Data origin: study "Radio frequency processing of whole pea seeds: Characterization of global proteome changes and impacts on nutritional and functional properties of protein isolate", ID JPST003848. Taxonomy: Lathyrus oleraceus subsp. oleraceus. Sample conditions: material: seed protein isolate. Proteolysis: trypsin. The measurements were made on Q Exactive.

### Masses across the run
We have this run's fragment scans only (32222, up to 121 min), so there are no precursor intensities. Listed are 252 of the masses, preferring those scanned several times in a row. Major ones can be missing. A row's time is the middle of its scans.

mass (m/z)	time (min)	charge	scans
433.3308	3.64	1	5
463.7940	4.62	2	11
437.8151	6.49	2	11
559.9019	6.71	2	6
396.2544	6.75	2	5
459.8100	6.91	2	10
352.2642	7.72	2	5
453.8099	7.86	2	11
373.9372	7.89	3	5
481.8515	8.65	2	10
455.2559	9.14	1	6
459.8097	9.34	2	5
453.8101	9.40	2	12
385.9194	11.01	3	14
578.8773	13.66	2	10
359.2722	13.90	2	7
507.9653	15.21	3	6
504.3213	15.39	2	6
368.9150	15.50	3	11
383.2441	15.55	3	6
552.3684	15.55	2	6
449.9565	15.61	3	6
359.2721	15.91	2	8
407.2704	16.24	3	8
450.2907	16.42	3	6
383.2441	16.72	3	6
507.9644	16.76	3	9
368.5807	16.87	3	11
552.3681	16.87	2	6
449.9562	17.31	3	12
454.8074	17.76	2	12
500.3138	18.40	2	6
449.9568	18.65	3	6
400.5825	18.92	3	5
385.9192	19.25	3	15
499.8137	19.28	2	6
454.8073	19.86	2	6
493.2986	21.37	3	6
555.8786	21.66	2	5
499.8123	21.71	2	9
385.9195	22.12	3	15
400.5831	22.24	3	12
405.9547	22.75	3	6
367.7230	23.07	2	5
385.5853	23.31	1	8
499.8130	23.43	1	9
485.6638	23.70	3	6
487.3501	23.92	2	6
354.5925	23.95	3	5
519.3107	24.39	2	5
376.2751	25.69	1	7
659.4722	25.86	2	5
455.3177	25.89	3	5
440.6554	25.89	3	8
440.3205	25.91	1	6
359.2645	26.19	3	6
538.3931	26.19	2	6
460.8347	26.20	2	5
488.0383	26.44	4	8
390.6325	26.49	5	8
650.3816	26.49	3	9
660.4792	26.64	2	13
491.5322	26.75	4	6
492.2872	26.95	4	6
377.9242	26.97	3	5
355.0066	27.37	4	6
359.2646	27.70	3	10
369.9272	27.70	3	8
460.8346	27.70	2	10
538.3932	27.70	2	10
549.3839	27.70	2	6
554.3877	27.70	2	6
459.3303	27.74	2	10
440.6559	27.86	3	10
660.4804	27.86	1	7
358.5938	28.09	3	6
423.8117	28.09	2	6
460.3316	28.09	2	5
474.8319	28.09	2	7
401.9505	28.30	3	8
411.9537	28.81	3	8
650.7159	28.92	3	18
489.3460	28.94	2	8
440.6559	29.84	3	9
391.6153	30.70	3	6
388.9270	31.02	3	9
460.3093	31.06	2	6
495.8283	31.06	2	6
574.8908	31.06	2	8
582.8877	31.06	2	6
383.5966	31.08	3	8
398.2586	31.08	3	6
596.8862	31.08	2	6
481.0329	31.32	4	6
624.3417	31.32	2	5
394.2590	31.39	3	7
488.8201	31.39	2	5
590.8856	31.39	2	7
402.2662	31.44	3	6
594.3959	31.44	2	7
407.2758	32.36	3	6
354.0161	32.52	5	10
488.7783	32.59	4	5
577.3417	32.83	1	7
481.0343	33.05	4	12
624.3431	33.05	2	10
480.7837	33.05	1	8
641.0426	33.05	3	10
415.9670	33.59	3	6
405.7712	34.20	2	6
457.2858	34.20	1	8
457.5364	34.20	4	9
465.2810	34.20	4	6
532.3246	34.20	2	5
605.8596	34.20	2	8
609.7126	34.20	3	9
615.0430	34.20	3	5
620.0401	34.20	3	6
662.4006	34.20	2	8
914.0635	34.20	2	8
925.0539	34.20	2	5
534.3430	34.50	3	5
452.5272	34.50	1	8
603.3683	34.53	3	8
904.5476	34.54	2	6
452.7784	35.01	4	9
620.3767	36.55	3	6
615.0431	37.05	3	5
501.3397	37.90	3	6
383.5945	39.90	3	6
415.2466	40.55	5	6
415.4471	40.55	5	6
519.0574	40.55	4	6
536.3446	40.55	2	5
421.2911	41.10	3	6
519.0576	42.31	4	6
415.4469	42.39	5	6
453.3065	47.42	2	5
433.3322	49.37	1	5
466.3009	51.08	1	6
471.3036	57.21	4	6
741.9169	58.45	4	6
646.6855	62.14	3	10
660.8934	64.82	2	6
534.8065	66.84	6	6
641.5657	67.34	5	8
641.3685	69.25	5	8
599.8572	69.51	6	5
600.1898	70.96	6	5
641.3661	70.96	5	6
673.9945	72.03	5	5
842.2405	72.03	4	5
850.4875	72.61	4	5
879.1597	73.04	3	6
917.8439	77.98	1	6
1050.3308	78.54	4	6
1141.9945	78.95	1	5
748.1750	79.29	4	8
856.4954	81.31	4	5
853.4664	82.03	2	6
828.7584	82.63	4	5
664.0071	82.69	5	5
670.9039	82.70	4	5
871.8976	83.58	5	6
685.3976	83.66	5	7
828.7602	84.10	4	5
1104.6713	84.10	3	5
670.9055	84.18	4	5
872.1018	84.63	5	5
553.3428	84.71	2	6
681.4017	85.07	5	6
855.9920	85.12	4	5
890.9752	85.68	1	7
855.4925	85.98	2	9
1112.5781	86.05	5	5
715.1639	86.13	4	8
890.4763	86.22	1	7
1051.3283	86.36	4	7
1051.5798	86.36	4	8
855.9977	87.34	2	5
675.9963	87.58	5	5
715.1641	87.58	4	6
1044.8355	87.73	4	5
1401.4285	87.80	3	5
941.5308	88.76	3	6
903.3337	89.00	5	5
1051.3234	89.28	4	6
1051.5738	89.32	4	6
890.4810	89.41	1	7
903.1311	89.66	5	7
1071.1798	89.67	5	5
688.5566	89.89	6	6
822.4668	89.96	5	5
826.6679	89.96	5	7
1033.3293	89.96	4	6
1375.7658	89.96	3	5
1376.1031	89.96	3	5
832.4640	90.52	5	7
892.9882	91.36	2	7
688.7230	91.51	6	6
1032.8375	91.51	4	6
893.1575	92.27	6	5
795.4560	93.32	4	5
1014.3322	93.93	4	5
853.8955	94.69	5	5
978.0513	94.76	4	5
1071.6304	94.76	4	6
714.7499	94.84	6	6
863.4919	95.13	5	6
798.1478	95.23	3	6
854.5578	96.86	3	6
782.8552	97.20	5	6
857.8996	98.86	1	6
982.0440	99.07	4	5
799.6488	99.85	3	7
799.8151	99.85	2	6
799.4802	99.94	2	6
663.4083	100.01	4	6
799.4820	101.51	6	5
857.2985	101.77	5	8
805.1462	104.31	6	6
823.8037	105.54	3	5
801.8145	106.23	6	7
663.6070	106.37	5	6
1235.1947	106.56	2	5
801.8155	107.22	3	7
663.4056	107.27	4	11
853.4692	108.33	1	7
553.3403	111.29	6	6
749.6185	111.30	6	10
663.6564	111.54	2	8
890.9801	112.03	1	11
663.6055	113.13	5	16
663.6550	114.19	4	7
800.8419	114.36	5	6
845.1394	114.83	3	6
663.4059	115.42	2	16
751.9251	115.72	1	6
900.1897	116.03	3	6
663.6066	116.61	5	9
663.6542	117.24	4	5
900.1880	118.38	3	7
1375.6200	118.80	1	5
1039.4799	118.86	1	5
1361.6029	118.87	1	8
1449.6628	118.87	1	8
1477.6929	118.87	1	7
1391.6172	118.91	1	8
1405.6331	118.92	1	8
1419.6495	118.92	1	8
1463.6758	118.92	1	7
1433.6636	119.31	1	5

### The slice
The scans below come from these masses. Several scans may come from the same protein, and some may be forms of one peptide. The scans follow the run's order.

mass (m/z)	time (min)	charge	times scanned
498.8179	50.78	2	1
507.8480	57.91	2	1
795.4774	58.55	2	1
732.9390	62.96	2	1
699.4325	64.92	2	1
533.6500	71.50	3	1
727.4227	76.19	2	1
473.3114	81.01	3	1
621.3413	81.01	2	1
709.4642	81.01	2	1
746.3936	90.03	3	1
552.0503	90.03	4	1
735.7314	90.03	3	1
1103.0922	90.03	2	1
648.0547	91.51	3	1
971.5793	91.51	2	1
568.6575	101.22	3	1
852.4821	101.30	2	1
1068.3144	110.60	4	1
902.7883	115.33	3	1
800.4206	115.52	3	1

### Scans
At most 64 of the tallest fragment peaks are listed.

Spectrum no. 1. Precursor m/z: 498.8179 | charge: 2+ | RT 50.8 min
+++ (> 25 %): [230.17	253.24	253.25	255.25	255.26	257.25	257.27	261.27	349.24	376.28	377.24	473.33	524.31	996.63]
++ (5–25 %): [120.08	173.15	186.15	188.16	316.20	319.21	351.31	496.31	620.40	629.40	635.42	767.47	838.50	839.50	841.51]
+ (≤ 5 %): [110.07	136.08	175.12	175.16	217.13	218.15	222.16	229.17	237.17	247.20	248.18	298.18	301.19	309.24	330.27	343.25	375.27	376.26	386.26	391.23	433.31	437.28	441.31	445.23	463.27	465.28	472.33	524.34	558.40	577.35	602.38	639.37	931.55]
Fragment annotation: none
Suggested sequence: no peptide assigned

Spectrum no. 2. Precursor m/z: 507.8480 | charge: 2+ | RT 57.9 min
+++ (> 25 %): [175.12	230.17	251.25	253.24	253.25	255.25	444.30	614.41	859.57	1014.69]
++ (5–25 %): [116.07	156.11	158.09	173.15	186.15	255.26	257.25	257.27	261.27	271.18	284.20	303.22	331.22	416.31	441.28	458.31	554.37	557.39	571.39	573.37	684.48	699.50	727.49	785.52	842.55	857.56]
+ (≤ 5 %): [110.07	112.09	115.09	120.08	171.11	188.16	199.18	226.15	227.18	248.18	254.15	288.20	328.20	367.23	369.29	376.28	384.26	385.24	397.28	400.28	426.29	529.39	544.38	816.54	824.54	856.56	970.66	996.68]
Fragment annotation: y(1) +R = 175.12, y(2) +I = 288.20, y(4) +GI = 458.31, y(5) +L = 571.39, y(6) +I = 684.48, b(1) +(tmt)-T = 331.22, b(2) +I = 444.30, b(3) +L = 557.39, b(4) +G = 614.41, b(5) +I = 727.49, y(1)-NH3 = 158.09, y(2)-NH3 = 271.18, y(3)-NH3 = 384.26, y(4)-NH3 = 441.28, y(5)-NH3 = 554.37, b(2)-H2O = 426.29, a(1) = 303.22, a(2) = 416.31, a(3) = 529.39, a(5) = 699.50, parent = 1014.69, int(ILG) = 284.20, int(ILGI) = 397.28, imm R-NH3 = 112.09, whole tag = 230.17
Suggested sequence: (tmt)-TILGIIR (0.98)

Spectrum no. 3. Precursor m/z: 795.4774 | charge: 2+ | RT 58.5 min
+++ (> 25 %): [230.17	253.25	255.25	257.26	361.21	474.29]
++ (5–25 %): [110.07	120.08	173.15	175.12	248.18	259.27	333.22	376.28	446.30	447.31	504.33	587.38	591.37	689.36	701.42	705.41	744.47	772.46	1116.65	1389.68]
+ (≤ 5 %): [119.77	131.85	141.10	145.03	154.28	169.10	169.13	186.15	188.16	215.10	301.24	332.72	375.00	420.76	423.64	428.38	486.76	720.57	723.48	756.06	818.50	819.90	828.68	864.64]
Fragment annotation: y(1) +K(tmt) = 376.28, y(2) +A = 447.31, y(3) +G = 504.33, y(4) +S = 591.37, y(5) +N = 705.41, y(6) +L = 818.50, y(9) +INA = 1116.65, b(1) +(tmt)-M = 361.21, b(2) +I = 474.29, b(3) +I = 587.38, b(4) +N = 701.42, b(5) +A = 772.46, a(1) = 333.22, a(2) = 446.30, a(5) = 744.47, whole tag = 230.17
Suggested sequence: (tmt)-MIINALNSGAK(tmt) (0.99)

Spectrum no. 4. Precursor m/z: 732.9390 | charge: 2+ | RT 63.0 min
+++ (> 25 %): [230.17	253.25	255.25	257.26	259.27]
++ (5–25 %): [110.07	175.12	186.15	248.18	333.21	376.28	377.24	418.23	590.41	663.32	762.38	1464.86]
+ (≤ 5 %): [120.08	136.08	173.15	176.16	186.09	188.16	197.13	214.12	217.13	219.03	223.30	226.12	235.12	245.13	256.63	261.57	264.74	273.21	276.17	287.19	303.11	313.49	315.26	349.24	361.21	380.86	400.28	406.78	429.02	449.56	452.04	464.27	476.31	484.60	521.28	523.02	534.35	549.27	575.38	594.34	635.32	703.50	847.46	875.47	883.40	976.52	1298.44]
Fragment annotation: y(1) +K(tmt) = 376.28, y(3) +TL = 590.41, y(4) +I = 703.50, b(1) +(tmt)-M = 361.21, b(2) +G = 418.23, b(3) +M = 549.27, b(4) +N = 663.32, b(5) +V = 762.38, b(6) +I = 875.47, b(7) +T = 976.52, a(1) = 333.21, a(3) = 521.28, a(4) = 635.32, parent = 1464.86, whole tag = 230.17
Suggested sequence: (tmt)-MGMNVITLK(tmt) (0.90)

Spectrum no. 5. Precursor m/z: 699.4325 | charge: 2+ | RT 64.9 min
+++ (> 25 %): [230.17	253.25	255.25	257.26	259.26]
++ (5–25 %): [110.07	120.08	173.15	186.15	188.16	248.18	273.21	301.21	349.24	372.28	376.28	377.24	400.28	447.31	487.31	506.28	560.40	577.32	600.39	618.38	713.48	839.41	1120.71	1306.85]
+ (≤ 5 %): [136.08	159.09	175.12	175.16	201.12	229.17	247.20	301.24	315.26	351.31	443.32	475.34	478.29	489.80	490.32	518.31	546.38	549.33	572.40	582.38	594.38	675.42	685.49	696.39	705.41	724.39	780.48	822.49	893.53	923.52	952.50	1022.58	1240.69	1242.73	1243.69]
Fragment annotation: y(1) +K(tmt) = 376.28, y(2) +V = 475.34, y(3) +A = 546.38, y(5) +SF = 780.48, b(1) +(tmt)-F = 377.24, b(2) +L = 490.32, b(3) +Q = 618.38, b(4) +S = 705.41, b(6) +FA = 923.52, b(7) +V = 1022.58, a(1) = 349.24, imm F = 120.08, whole tag = 230.17
Suggested sequence: (tmt)-FLQSFAVK(tmt) (0.90)
Probably mixed in: (tmt)-FEAFDLAK(tmt), charge 2, m/z 699.91; its peaks: y(2) = 447.31, b(2) = 506.28, y(3) = 560.40, b(3) = 577.32, y(4) = 675.42, b(4) = 724.39, y(5) = 822.49, b(5) = 839.41, y(6) = 893.53, b(6) = 952.50

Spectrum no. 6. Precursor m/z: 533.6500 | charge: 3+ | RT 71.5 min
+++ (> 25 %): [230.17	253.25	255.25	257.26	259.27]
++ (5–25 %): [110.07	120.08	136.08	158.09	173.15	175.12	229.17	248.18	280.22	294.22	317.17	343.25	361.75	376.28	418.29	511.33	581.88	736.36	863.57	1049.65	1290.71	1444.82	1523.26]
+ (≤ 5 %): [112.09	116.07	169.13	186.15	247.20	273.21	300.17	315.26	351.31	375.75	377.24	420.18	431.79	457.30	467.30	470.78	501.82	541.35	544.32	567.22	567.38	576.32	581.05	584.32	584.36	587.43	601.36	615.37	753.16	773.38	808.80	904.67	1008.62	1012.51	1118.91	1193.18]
Fragment annotation: y(1) +R = 175.12, y(5) = 736.36, y(7) +YL = 1012.51, b(1) +[+229.1629]-K[+229.1629] = 587.43, b(1)^2 = 294.22, b(2)^2 +Y = 375.75, b(3) +L = 863.57, b(4) +W = 1049.65, b(5)^2 +I = 581.88, y(1)-NH3 = 158.09, y(3)-NH3 = 420.18, imm R-NH3 = 112.09, imm Y = 136.08, whole tag = 230.17
Suggested sequence: [+229.1629]-K[+229.1629]YLWILC[+45.9877]R (0.90)

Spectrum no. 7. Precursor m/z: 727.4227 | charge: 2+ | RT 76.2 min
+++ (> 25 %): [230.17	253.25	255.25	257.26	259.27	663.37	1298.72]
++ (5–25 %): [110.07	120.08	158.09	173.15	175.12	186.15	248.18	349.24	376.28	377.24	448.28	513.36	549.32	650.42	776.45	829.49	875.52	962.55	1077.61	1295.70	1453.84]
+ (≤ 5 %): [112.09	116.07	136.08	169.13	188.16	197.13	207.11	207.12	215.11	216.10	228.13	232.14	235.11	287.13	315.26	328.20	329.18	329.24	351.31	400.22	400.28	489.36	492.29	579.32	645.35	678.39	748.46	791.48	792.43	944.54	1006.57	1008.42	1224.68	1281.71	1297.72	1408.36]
Fragment annotation: y(1) +R = 175.12, y(2) +G = 232.14, y(4) +FL = 492.29, y(5) +S = 579.32, y(6) +V = 678.39, y(7) +L = 791.48, y(9) +TN = 1006.57, y(10) +A = 1077.61, b(1) +(tmt)-F = 377.24, b(2) +A = 448.28, b(3) +T = 549.32, b(4) +N = 663.37, b(5) +L = 776.45, b(6) +V = 875.52, b(7) +S = 962.55, y(1)-NH3 = 158.09, y(2)-NH3 = 215.11, y(3)-NH3 = 328.20, b(4)-H2O = 645.35, b(7)-H2O = 944.54, a(1) = 349.24, a(5) = 748.46, parent = 1453.84, int(ATN) = 287.13, int(TNL) = 329.18, int(ATNL) = 400.22, imm R-NH3 = 112.09, imm F = 120.08, whole tag = 230.17
Suggested sequence: (tmt)-FATNLVSFLGR (0.99)

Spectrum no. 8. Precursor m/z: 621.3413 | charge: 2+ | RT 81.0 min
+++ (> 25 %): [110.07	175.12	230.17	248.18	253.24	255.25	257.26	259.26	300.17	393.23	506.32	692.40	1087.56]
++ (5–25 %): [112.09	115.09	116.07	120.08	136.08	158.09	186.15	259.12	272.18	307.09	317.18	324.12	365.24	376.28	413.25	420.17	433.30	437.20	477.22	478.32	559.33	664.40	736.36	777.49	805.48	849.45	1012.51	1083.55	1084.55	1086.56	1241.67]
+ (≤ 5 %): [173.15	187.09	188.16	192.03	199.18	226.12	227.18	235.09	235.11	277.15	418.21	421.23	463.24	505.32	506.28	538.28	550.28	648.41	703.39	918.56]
Relative to scan 6, the neutral mass is about 357.26 Da lighter. The peaks in common include that scan's y(1) and y(5). Moved by the same mass: that scan's b(3) to 506.32 (b(2) here), b(4) to 692.40 (b(3) here).
Fragment annotation: y(1) +R = 175.12, y(2) +C[+45.9877] = 324.12, y(3) +L = 437.20, y(4) +I = 550.28, y(5) +W = 736.36, y(6) +L = 849.45, b(1) +[+229.1629]-Y = 393.23, b(2) +L = 506.32, b(3) +W = 692.40, b(4) +I = 805.48, b(5) +L = 918.56, y(1)-NH3 = 158.09, y(2)-NH3 = 307.09, y(3)-NH3 = 420.17, a(1) = 365.24, a(2) = 478.32, a(3) = 664.40, a(4) = 777.49, parent = 1241.67, int(LWI) = 413.25, imm R-NH3 = 112.09, imm Y = 136.08, whole tag = 230.17
Suggested sequence: [+229.1629]-YLWILC[+45.9877]R (0.90)

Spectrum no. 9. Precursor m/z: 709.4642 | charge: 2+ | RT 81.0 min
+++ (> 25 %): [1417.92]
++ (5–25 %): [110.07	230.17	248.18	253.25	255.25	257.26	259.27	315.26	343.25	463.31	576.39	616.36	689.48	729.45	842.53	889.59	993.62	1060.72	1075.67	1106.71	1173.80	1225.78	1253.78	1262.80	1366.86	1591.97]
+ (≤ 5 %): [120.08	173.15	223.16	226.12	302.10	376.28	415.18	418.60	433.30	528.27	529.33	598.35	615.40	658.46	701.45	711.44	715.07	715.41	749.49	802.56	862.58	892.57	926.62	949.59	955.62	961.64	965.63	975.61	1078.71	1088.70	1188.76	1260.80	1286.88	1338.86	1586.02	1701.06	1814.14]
Fragment annotation: y(1) +K(tmt) = 376.28, y(2) +S = 463.31, y(3) +I = 576.39, y(4) +L = 689.48, y(5) +I = 802.56, y(6) +S = 889.59, y(7) +W = 1075.67, b(1) +(tmt)-I = 343.25, b(2) +W = 529.33, b(3) +S = 616.36, b(4) +I = 729.45, b(5) +L = 842.53, b(6) +I = 955.62, b(3)-H2O = 598.35, b(4)-H2O = 711.44, a(1) = 315.26, a(4) = 701.45, parent = 1417.92, whole tag = 230.17
Suggested sequence: (tmt)-IWSILISK(tmt) (0.99)

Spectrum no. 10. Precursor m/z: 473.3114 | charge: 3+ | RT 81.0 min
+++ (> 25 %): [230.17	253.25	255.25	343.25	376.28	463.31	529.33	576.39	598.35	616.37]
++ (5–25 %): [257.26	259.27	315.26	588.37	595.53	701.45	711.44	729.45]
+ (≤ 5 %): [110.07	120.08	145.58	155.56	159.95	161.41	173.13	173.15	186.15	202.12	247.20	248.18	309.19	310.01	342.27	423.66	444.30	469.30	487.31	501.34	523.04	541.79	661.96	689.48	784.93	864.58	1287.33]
The same neutral mass as scan 9, in a different charge state and at about the same time. Recurring here: that scan's b(1), b(2), b(3), b(4), y(1), y(2), y(3) and y(4).
Fragment annotation: y(1) +K(tmt) = 376.28, y(2) +S = 463.31, y(3) +I = 576.39, y(4) +L = 689.48, b(1) +(tmt)-I = 343.25, b(2) +W = 529.33, b(3) +S = 616.37, b(4) +I = 729.45, b(3)-H2O = 598.35, b(4)-H2O = 711.44, a(1) = 315.26, a(2) = 501.34, a(3) = 588.37, a(4) = 701.45, whole tag = 230.17
Suggested sequence: (tmt)-IWSILISK(tmt) (0.99)

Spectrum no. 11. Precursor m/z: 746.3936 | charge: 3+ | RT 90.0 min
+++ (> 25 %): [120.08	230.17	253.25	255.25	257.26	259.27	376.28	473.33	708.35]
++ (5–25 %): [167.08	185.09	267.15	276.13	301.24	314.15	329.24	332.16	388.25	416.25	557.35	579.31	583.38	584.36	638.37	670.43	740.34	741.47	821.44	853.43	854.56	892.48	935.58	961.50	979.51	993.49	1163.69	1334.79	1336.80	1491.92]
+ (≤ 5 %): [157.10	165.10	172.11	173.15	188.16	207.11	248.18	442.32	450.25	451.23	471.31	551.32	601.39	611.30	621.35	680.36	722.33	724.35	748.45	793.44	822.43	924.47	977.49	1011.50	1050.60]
Fragment annotation: none
Suggested sequence: unidentified

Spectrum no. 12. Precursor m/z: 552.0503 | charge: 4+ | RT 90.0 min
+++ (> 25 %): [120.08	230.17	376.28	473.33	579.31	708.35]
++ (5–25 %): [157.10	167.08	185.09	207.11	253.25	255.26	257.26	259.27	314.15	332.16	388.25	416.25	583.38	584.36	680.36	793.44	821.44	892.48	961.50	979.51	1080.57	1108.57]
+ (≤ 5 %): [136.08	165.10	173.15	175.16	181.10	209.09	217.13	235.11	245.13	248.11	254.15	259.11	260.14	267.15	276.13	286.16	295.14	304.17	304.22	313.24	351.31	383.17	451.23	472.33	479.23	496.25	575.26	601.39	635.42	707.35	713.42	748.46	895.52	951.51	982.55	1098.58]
Fragment annotation: y(1) +K(tmt) = 376.28, y(2) +P = 473.33, y(3) +Q = 601.39, y(4) +F = 748.46, y(5) +F = 895.52, y(6) +S = 982.55, b(1) +(tmt)-W = 416.25, b(2) +Y = 579.31, b(3) +E = 708.35, b(4) +I = 821.44, b(5) +A = 892.48, b(6) +S = 979.51, y(3)-H2O = 583.38, y(3)-NH3 = 584.36, b(6)-H2O = 961.50, b(7)-H2O = 1108.57, a(1) = 388.25, a(3) = 680.36, a(4) = 793.44, a(6) = 951.51, int(PS-CO) = 157.10, int(PS-H2O) = 167.08, int(PS) = 185.09, int(SF-CO) = 207.11, int(FP-CO) = 217.13, int(SF) = 235.11, int(FP) = 245.13, int(FF-CO) = 267.15, int(FQ) = 276.13, int(FF) = 295.14, int(SFP-H2O) = 314.15, int(SFP) = 332.16, int(FPSF) = 479.23, imm F = 120.08, imm Y = 136.08, whole tag = 230.17
Suggested sequence: (tmt)-WYEIASFPSFFQPK(tmt) (0.99)

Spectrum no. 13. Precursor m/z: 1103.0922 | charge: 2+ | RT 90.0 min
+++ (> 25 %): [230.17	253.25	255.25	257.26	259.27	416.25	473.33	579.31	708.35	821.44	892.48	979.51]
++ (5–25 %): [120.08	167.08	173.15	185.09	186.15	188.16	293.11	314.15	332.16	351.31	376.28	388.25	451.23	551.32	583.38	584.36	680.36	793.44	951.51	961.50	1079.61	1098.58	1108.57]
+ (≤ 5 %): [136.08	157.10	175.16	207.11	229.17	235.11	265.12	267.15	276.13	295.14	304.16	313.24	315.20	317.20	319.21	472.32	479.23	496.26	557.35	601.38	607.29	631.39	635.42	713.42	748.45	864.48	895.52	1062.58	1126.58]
Same neutral mass as scan 12, in a different charge state and at about the same time. Recurring here: scan 12's b(4), b(5), b(6), y(1), y(2), y(3), y(4) and y(5).
Fragment annotation: y(1) +K(tmt) = 376.28, y(2) +P = 473.33, y(3) +Q = 601.38, y(4) +F = 748.45, y(5) +F = 895.52, y(7) +PS = 1079.61, b(1) +(tmt)-W = 416.25, b(2) +Y = 579.31, b(3) +E = 708.35, b(4) +I = 821.44, b(5) +A = 892.48, b(6) +S = 979.51, b(7) +F = 1126.58, y(3)-H2O = 583.38, y(3)-NH3 = 584.36, y(7)-NH3 = 1062.58, b(6)-H2O = 961.50, b(7)-H2O = 1108.57, a(1) = 388.25, a(2) = 551.32, a(3) = 680.36, a(4) = 793.44, a(5) = 864.48, a(6) = 951.51, a(7) = 1098.58, int(PS-CO) = 157.10, int(PS-H2O) = 167.08, int(PS) = 185.09, int(SF-CO) = 207.11, int(SF) = 235.11, int(YE-CO) = 265.12, int(FF-CO) = 267.15, int(FQ) = 276.13, int(YE) = 293.11, int(FF) = 295.14, int(SFP-H2O) = 314.15, int(SFP) = 332.16, int(FPSF) = 479.23, int(PSFFQ) = 607.29, imm F = 120.08, imm Y = 136.08, whole tag = 230.17
Suggested sequence: (tmt)-WYEIASFPSFFQPK(tmt) (0.99)

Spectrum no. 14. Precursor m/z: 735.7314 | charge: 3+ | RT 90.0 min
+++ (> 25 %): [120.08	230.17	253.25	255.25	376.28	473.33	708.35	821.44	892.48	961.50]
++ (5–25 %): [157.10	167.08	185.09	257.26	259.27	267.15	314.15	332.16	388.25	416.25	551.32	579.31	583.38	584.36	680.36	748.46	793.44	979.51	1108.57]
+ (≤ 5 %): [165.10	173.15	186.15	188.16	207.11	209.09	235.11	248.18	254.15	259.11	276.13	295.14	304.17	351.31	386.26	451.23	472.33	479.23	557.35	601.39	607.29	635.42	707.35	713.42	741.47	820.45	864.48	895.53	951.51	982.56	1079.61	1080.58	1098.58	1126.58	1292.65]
Same neutral mass as scan 12, in a different charge state and at about the same time. Recurring here: that scan's b(5), b(6), y(1), y(2), y(3), y(4), y(5) and y(6).
Fragment annotation: y(1) +K(tmt) = 376.28, y(2) +P = 473.33, y(3) +Q = 601.39, y(4) +F = 748.46, y(5) +F = 895.53, y(6) +S = 982.56, y(7) +P = 1079.61, b(1) +(tmt)-W = 416.25, b(2) +Y = 579.31, b(3) +E = 708.35, b(4) +I = 821.44, b(5) +A = 892.48, b(6) +S = 979.51, b(7) +F = 1126.58, y(3)-H2O = 583.38, y(3)-NH3 = 584.36, b(6)-H2O = 961.50, b(7)-H2O = 1108.57, b(9)-H2O = 1292.65, a(1) = 388.25, a(2) = 551.32, a(3) = 680.36, a(4) = 793.44, a(5) = 864.48, a(6) = 951.51, a(7) = 1098.58, int(PS-CO) = 157.10, int(PS-H2O) = 167.08, int(PS) = 185.09, int(SF-CO) = 207.11, int(SF) = 235.11, int(FF-CO) = 267.15, int(FQ) = 276.13, int(FF) = 295.14, int(SFP-H2O) = 314.15, int(SFP) = 332.16, int(FPSF) = 479.23, int(PSFFQ) = 607.29, imm F = 120.08, whole tag = 230.17
Suggested sequence: (tmt)-WYEIASFPSFFQPK(tmt) (0.99)

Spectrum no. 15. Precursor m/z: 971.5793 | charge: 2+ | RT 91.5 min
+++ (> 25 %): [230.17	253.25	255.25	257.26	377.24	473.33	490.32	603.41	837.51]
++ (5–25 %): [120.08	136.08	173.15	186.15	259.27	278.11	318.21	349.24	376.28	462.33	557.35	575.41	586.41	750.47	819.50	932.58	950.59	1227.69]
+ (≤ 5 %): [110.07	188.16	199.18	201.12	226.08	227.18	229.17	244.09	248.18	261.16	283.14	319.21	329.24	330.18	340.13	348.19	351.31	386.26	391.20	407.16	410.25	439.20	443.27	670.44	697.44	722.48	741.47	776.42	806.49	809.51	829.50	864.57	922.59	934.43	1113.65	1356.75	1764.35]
Fragment annotation: y(1) +K(tmt) = 376.28, y(2) +P = 473.33, y(3) +I = 586.41, y(5) +NE = 829.50, b(1) +(tmt)-F = 377.24, b(2) +L = 490.32, b(3) +I = 603.41, b(4) +F = 750.47, b(5) +S = 837.51, b(6) +L = 950.59, b(7) +Y = 1113.65, b(8) +N = 1227.69, b(9) +E = 1356.75, y(4)-H2O = 697.44, b(5)-H2O = 819.50, b(6)-H2O = 932.58, a(1) = 349.24, a(2) = 462.33, a(3) = 575.41, a(4) = 722.48, a(5) = 809.51, a(6) = 922.59, int(LI-CO) = 199.18, int(SL) = 201.12, int(NE-H2O) = 226.08, int(LI) = 227.18, int(NE) = 244.09, int(IF) = 261.16, int(YN) = 278.11, int(IFS-H2O) = 330.18, int(IFS) = 348.19, int(LYN) = 391.20, int(YNE) = 407.16, imm F = 120.08, imm Y = 136.08, whole tag = 230.17
Suggested sequence: (tmt)-FLIFSLYNEIPK(tmt) (0.99)

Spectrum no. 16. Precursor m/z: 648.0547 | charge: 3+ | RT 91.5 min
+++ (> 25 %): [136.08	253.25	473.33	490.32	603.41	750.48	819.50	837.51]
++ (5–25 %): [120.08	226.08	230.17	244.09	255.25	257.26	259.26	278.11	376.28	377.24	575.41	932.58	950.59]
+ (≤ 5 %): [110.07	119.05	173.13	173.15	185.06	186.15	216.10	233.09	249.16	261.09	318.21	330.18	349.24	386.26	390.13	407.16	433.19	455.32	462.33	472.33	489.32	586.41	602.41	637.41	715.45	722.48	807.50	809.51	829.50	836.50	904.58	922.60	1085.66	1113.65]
Same neutral mass as scan 15, at another charge and at about the same time. Recurring here: scan 15's b(4), b(5), b(6), b(7), y(1), y(2), y(3) and y(5).
Fragment annotation: y(1) +K(tmt) = 376.28, y(2) +P = 473.33, y(3) +I = 586.41, y(4) +E = 715.45, y(5) +N = 829.50, b(1) +(tmt)-F = 377.24, b(2) +L = 490.32, b(3) +I = 603.41, b(4) +F = 750.48, b(5) +S = 837.51, b(6) +L = 950.59, b(7) +Y = 1113.65, y(2)-H2O = 455.32, b(5)-H2O = 819.50, b(6)-H2O = 932.58, a(1) = 349.24, a(2) = 462.33, a(3) = 575.41, a(4) = 722.48, a(5) = 809.51, a(6) = 922.60, a(7) = 1085.66, int(NE-CO) = 216.10, int(NE-H2O) = 226.08, int(NE) = 244.09, int(YN) = 278.11, int(YNE) = 407.16, imm F = 120.08, imm Y = 136.08, whole tag = 230.17
Suggested sequence: (tmt)-FLIFSLYNEIPK(tmt) (0.99)

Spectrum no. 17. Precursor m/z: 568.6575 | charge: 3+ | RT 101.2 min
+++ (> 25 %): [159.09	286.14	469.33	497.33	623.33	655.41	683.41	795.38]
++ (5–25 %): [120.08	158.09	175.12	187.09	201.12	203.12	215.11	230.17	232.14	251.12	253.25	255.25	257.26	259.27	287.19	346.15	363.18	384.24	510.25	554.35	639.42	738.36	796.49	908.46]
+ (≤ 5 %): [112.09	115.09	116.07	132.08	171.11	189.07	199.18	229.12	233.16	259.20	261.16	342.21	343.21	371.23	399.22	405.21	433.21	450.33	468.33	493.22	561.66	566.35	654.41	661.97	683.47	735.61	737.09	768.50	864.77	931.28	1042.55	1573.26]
Fragment annotation: y(1) +R = 175.12, y(2) +G = 232.14, y(3) +M = 363.18, y(4) +F = 510.25, y(5) +I = 623.33, y(6) +D = 738.36, y(7) +G = 795.38, y(8) +L = 908.46, b(1) +(tmt)-G = 287.19, b(2) +P = 384.24, b(3) +L = 497.33, b(4) +W = 683.41, b(5) +I = 796.49, y(1)-NH3 = 158.09, y(2)-NH3 = 215.11, y(3)-NH3 = 346.15, y(4)-NH3 = 493.22, a(1) = 259.20, a(3) = 469.33, a(4) = 655.41, a(5) = 768.50, int(LG) = 171.11, int(MG) = 189.07, int(DI-CO) = 201.12, int(DI) = 229.12, int(IF-CO) = 233.16, int(IF) = 261.16, int(LGD) = 286.14, int(ILGD) = 399.22, int(GDIF) = 433.21, imm R-NH3 = 112.09, imm F = 120.08, imm W = 159.09, whole tag = 230.17
Suggested sequence: (tmt)-GPLWILGDIFMGR (0.99)

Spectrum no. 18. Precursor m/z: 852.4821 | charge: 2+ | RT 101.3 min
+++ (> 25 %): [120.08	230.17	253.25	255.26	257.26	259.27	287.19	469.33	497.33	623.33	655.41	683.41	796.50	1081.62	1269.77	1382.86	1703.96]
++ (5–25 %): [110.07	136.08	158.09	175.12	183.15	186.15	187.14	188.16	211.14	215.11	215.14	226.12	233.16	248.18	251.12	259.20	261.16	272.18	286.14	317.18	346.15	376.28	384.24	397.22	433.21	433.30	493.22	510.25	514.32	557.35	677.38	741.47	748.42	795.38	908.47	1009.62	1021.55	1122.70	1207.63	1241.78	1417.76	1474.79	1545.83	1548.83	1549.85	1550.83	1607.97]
The same neutral mass as scan 17, at another charge and at about the same time. Recurring here: scan 17's b(3), b(4), b(5), y(1), y(4), y(5), y(7) and y(8).
Fragment annotation: y(1) +R = 175.12, y(4) +FMG = 510.25, y(5) +I = 623.33, y(7) +GD = 795.38, y(8) +L = 908.47, y(9) +I = 1021.55, y(10) +W = 1207.63, y(12) +PL = 1417.76, b(1) +(tmt)-G = 287.19, b(2) +P = 384.24, b(3) +L = 497.33, b(4) +W = 683.41, b(5) +I = 796.50, b(8) +LGD = 1081.62, y(1)-NH3 = 158.09, y(2)-NH3 = 215.11, y(3)-NH3 = 346.15, y(4)-NH3 = 493.22, a(1) = 259.20, a(3) = 469.33, a(4) = 655.41, parent = 1703.96, int(LGD) = 286.14, int(PLW) = 397.22, int(GDIF) = 433.21, imm F = 120.08, whole tag = 230.17
Suggested sequence: (tmt)-GPLWILGDIFMGR (0.99)

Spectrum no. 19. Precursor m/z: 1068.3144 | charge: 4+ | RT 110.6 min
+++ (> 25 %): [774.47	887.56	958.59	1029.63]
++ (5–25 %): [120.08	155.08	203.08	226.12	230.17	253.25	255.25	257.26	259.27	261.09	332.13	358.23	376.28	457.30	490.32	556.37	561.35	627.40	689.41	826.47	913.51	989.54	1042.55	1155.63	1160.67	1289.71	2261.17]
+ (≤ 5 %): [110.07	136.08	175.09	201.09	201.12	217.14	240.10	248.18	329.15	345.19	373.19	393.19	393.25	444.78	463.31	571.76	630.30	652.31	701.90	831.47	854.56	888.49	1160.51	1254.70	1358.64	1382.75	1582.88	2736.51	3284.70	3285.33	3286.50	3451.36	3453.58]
Fragment annotation: y(1) +K(tmt) = 376.28, y(2) +N = 490.32, y(3) +A = 561.35, y(4) +Q = 689.41, y(5) +H = 826.47, y(6) +S = 913.51, y(7) +E = 1042.55, y(8) +L = 1155.63, y(9) +V = 1254.70, y(10) +Q = 1382.75, y(12) +SL = 1582.88, b(1) +(tmt)-Q = 358.23, b(2) +V = 457.30, b(3) +V = 556.37, b(4) +A = 627.40, b(5) +F = 774.47, b(6) +L = 887.56, b(7) +A = 958.59, b(8) +A = 1029.63, b(9) +M = 1160.67, b(10) +E = 1289.71, int(PG) = 155.08, int(AM-CO) = 175.09, int(AE) = 201.09, int(SL) = 201.12, int(AM) = 203.08, int(PGA) = 226.12, int(ME) = 261.09, int(AEQ) = 329.15, int(AME) = 332.13, int(QFP) = 373.19, imm H = 110.07, imm F = 120.08, imm Y = 136.08, whole tag = 230.17
Suggested sequence: (tmt)-QVVAFLAAMEIMAEQFPGAFSGYSLQVLESHQANK(tmt) (0.99)

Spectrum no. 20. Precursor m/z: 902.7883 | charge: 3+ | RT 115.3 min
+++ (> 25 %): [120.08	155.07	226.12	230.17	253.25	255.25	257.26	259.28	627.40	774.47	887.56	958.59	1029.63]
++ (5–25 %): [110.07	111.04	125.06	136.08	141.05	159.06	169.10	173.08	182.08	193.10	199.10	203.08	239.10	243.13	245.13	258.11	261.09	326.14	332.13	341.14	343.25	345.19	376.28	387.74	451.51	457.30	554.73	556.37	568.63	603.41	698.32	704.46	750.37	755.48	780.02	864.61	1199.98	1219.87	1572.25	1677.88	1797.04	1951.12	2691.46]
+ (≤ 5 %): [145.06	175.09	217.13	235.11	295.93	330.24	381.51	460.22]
Relative to scan 19, the neutral mass is about 1563.89 Da lighter. The peaks in common include scan 19's b(2), b(3), b(4), b(5), b(6), b(7) and b(8).
Fragment annotation: y(1) +Y = 182.08, y(2) +G = 239.10, y(3) +S = 326.14, y(7) = 698.32, b(2) +(tmt)-QV = 457.30, b(3) +V = 556.37, b(4) +A = 627.40, b(5) +F = 774.47, b(6) +L = 887.56, b(7) +A = 958.59, b(8) +A = 1029.63, a(1) = 330.24, int(SG) = 145.06, int(AM-CO) = 175.09, int(AM) = 203.08, int(FP-CO) = 217.13, int(PGA) = 226.12, int(FS) = 235.11, int(EI) = 243.13, int(FP) = 245.13, int(EQ) = 258.11, int(ME) = 261.09, int(AME) = 332.13, int(PGAFS) = 460.22, imm F = 120.08, imm Y = 136.08, whole tag = 230.17
Suggested sequence: (tmt)-QVVAFLAAMEIMAEQFPGAFSGY (0.98)

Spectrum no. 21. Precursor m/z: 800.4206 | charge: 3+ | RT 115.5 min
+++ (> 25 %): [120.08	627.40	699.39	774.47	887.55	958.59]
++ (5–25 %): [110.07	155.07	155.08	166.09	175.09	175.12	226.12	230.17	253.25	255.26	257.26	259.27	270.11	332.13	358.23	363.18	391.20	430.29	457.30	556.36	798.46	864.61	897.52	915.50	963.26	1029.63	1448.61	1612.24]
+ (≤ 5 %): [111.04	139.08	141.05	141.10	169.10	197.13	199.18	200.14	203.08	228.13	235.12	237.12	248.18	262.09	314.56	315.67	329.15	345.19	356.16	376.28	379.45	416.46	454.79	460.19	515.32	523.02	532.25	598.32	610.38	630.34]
Against scan 20, the neutral mass is about 307.10 Da lighter. The peaks in common include scan 20's b(2), b(3), b(4), b(5), b(6), b(7) and b(8).
Fragment annotation: y(1) +F = 166.09, y(2) +A = 237.12, y(4) +PG = 391.20, b(1) +(tmt)-Q = 358.23, b(2) +V = 457.30, b(3) +V = 556.36, b(4) +A = 627.40, b(5) +F = 774.47, b(6) +L = 887.55, b(7) +A = 958.59, b(8) +A = 1029.63, b(4)-NH3 = 610.38, int(PG) = 155.08, int(AM-CO) = 175.09, int(AM) = 203.08, int(PGA) = 226.12, int(AEQ) = 329.15, int(AME) = 332.13, int(MAEQ) = 460.19, imm F = 120.08, whole tag = 230.17
Suggested sequence: (tmt)-QVVAFLAAMEIMAEQFPGAF (0.99)

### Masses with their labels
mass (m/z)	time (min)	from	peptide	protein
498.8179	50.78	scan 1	unknown	-
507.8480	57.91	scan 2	(tmt)-TILGIIR	Uncharacterized protein (A0A9D4XYV0)
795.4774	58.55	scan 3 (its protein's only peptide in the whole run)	(tmt)-MIINALNSGAK(tmt)	Malate synthase (A0A9D4XIW6) (rests on one peptide)
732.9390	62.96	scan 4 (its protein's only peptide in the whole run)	(tmt)-MGMNVITLK(tmt)	Synaptotagmin-2 (A0A9D4VSB3) (rests on one peptide)
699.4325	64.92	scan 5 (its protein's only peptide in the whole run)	(tmt)-FLQSFAVK(tmt)	Beta-ureidopropionase (A0A9D4VLE3) (rests on one peptide)
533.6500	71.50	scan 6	[+229.1629]-K[+229.1629]YLWILC[+45.9877]R	Lipocalin/cytosolic fatty-acid binding domain-containing protein (A0A9D4X6Z1)
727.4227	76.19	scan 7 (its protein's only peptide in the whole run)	(tmt)-FATNLVSFLGR	Golgi to ER traffic protein 4 homolog (A0A9D4WFL9) (rests on one peptide)
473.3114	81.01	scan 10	(tmt)-IWSILISK(tmt)	Uncharacterized protein (A0A9D4XYV0)
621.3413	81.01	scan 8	[+229.1629]-YLWILC[+45.9877]R	Lipocalin/cytosolic fatty-acid binding domain-containing protein (A0A9D4X6Z1)
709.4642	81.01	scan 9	(tmt)-IWSILISK(tmt)	Uncharacterized protein (A0A9D4XYV0)
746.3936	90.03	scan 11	unknown	-
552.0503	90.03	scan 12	(tmt)-WYEIASFPSFFQPK(tmt)	Lipocalin/cytosolic fatty-acid binding domain-containing protein (A0A9D4X6Z1)
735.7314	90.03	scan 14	(tmt)-WYEIASFPSFFQPK(tmt)	Lipocalin/cytosolic fatty-acid binding domain-containing protein (A0A9D4X6Z1)
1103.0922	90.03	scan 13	(tmt)-WYEIASFPSFFQPK(tmt)	Lipocalin/cytosolic fatty-acid binding domain-containing protein (A0A9D4X6Z1)
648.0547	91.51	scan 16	(tmt)-FLIFSLYNEIPK(tmt)	Uncharacterized protein (A0A9D4XYV0)
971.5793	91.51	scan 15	(tmt)-FLIFSLYNEIPK(tmt)	Uncharacterized protein (A0A9D4XYV0)
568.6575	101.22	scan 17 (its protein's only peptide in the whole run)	(tmt)-GPLWILGDIFMGR	Aspartic proteinase (A0A9D4X9E6) (rests on one peptide)
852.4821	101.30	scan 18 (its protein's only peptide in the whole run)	(tmt)-GPLWILGDIFMGR	Aspartic proteinase (A0A9D4X9E6) (rests on one peptide)
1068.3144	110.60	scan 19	(tmt)-QVVAFLAAMEIMAEQFPGAFSGYSLQVLESHQANK(tmt)	4-hydroxy-tetrahydrodipicolinate reductase (A0A9D4XFA7)
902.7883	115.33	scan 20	(tmt)-QVVAFLAAMEIMAEQFPGAFSGY	4-hydroxy-tetrahydrodipicolinate reductase (A0A9D4XFA7)
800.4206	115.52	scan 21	(tmt)-QVVAFLAAMEIMAEQFPGAF	4-hydroxy-tetrahydrodipicolinate reductase (A0A9D4XFA7)

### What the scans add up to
- Scans 2, 9, 10, 15 and 16: 3 peptides of Uncharacterized protein (KIW84_032929, A0A9D4XYV0). These scans cover residues 344-350, 368-379 and 628-635 of its 713 residues.
- Scans 6, 8, 12, 13 and 14: 3 peptides of Lipocalin/cytosolic fatty-acid binding domain-containing protein (KIW84_040232, A0A9D4X6Z1). These scans cover residues 24-37 and 124-131 of its 170 residues.
- Scans 19, 20 and 21: 3 peptides of 4-hydroxy-tetrahydrodipicolinate reductase (KIW84_042735, A0A9D4XFA7). These scans cover residues 197-231 of its 344 residues.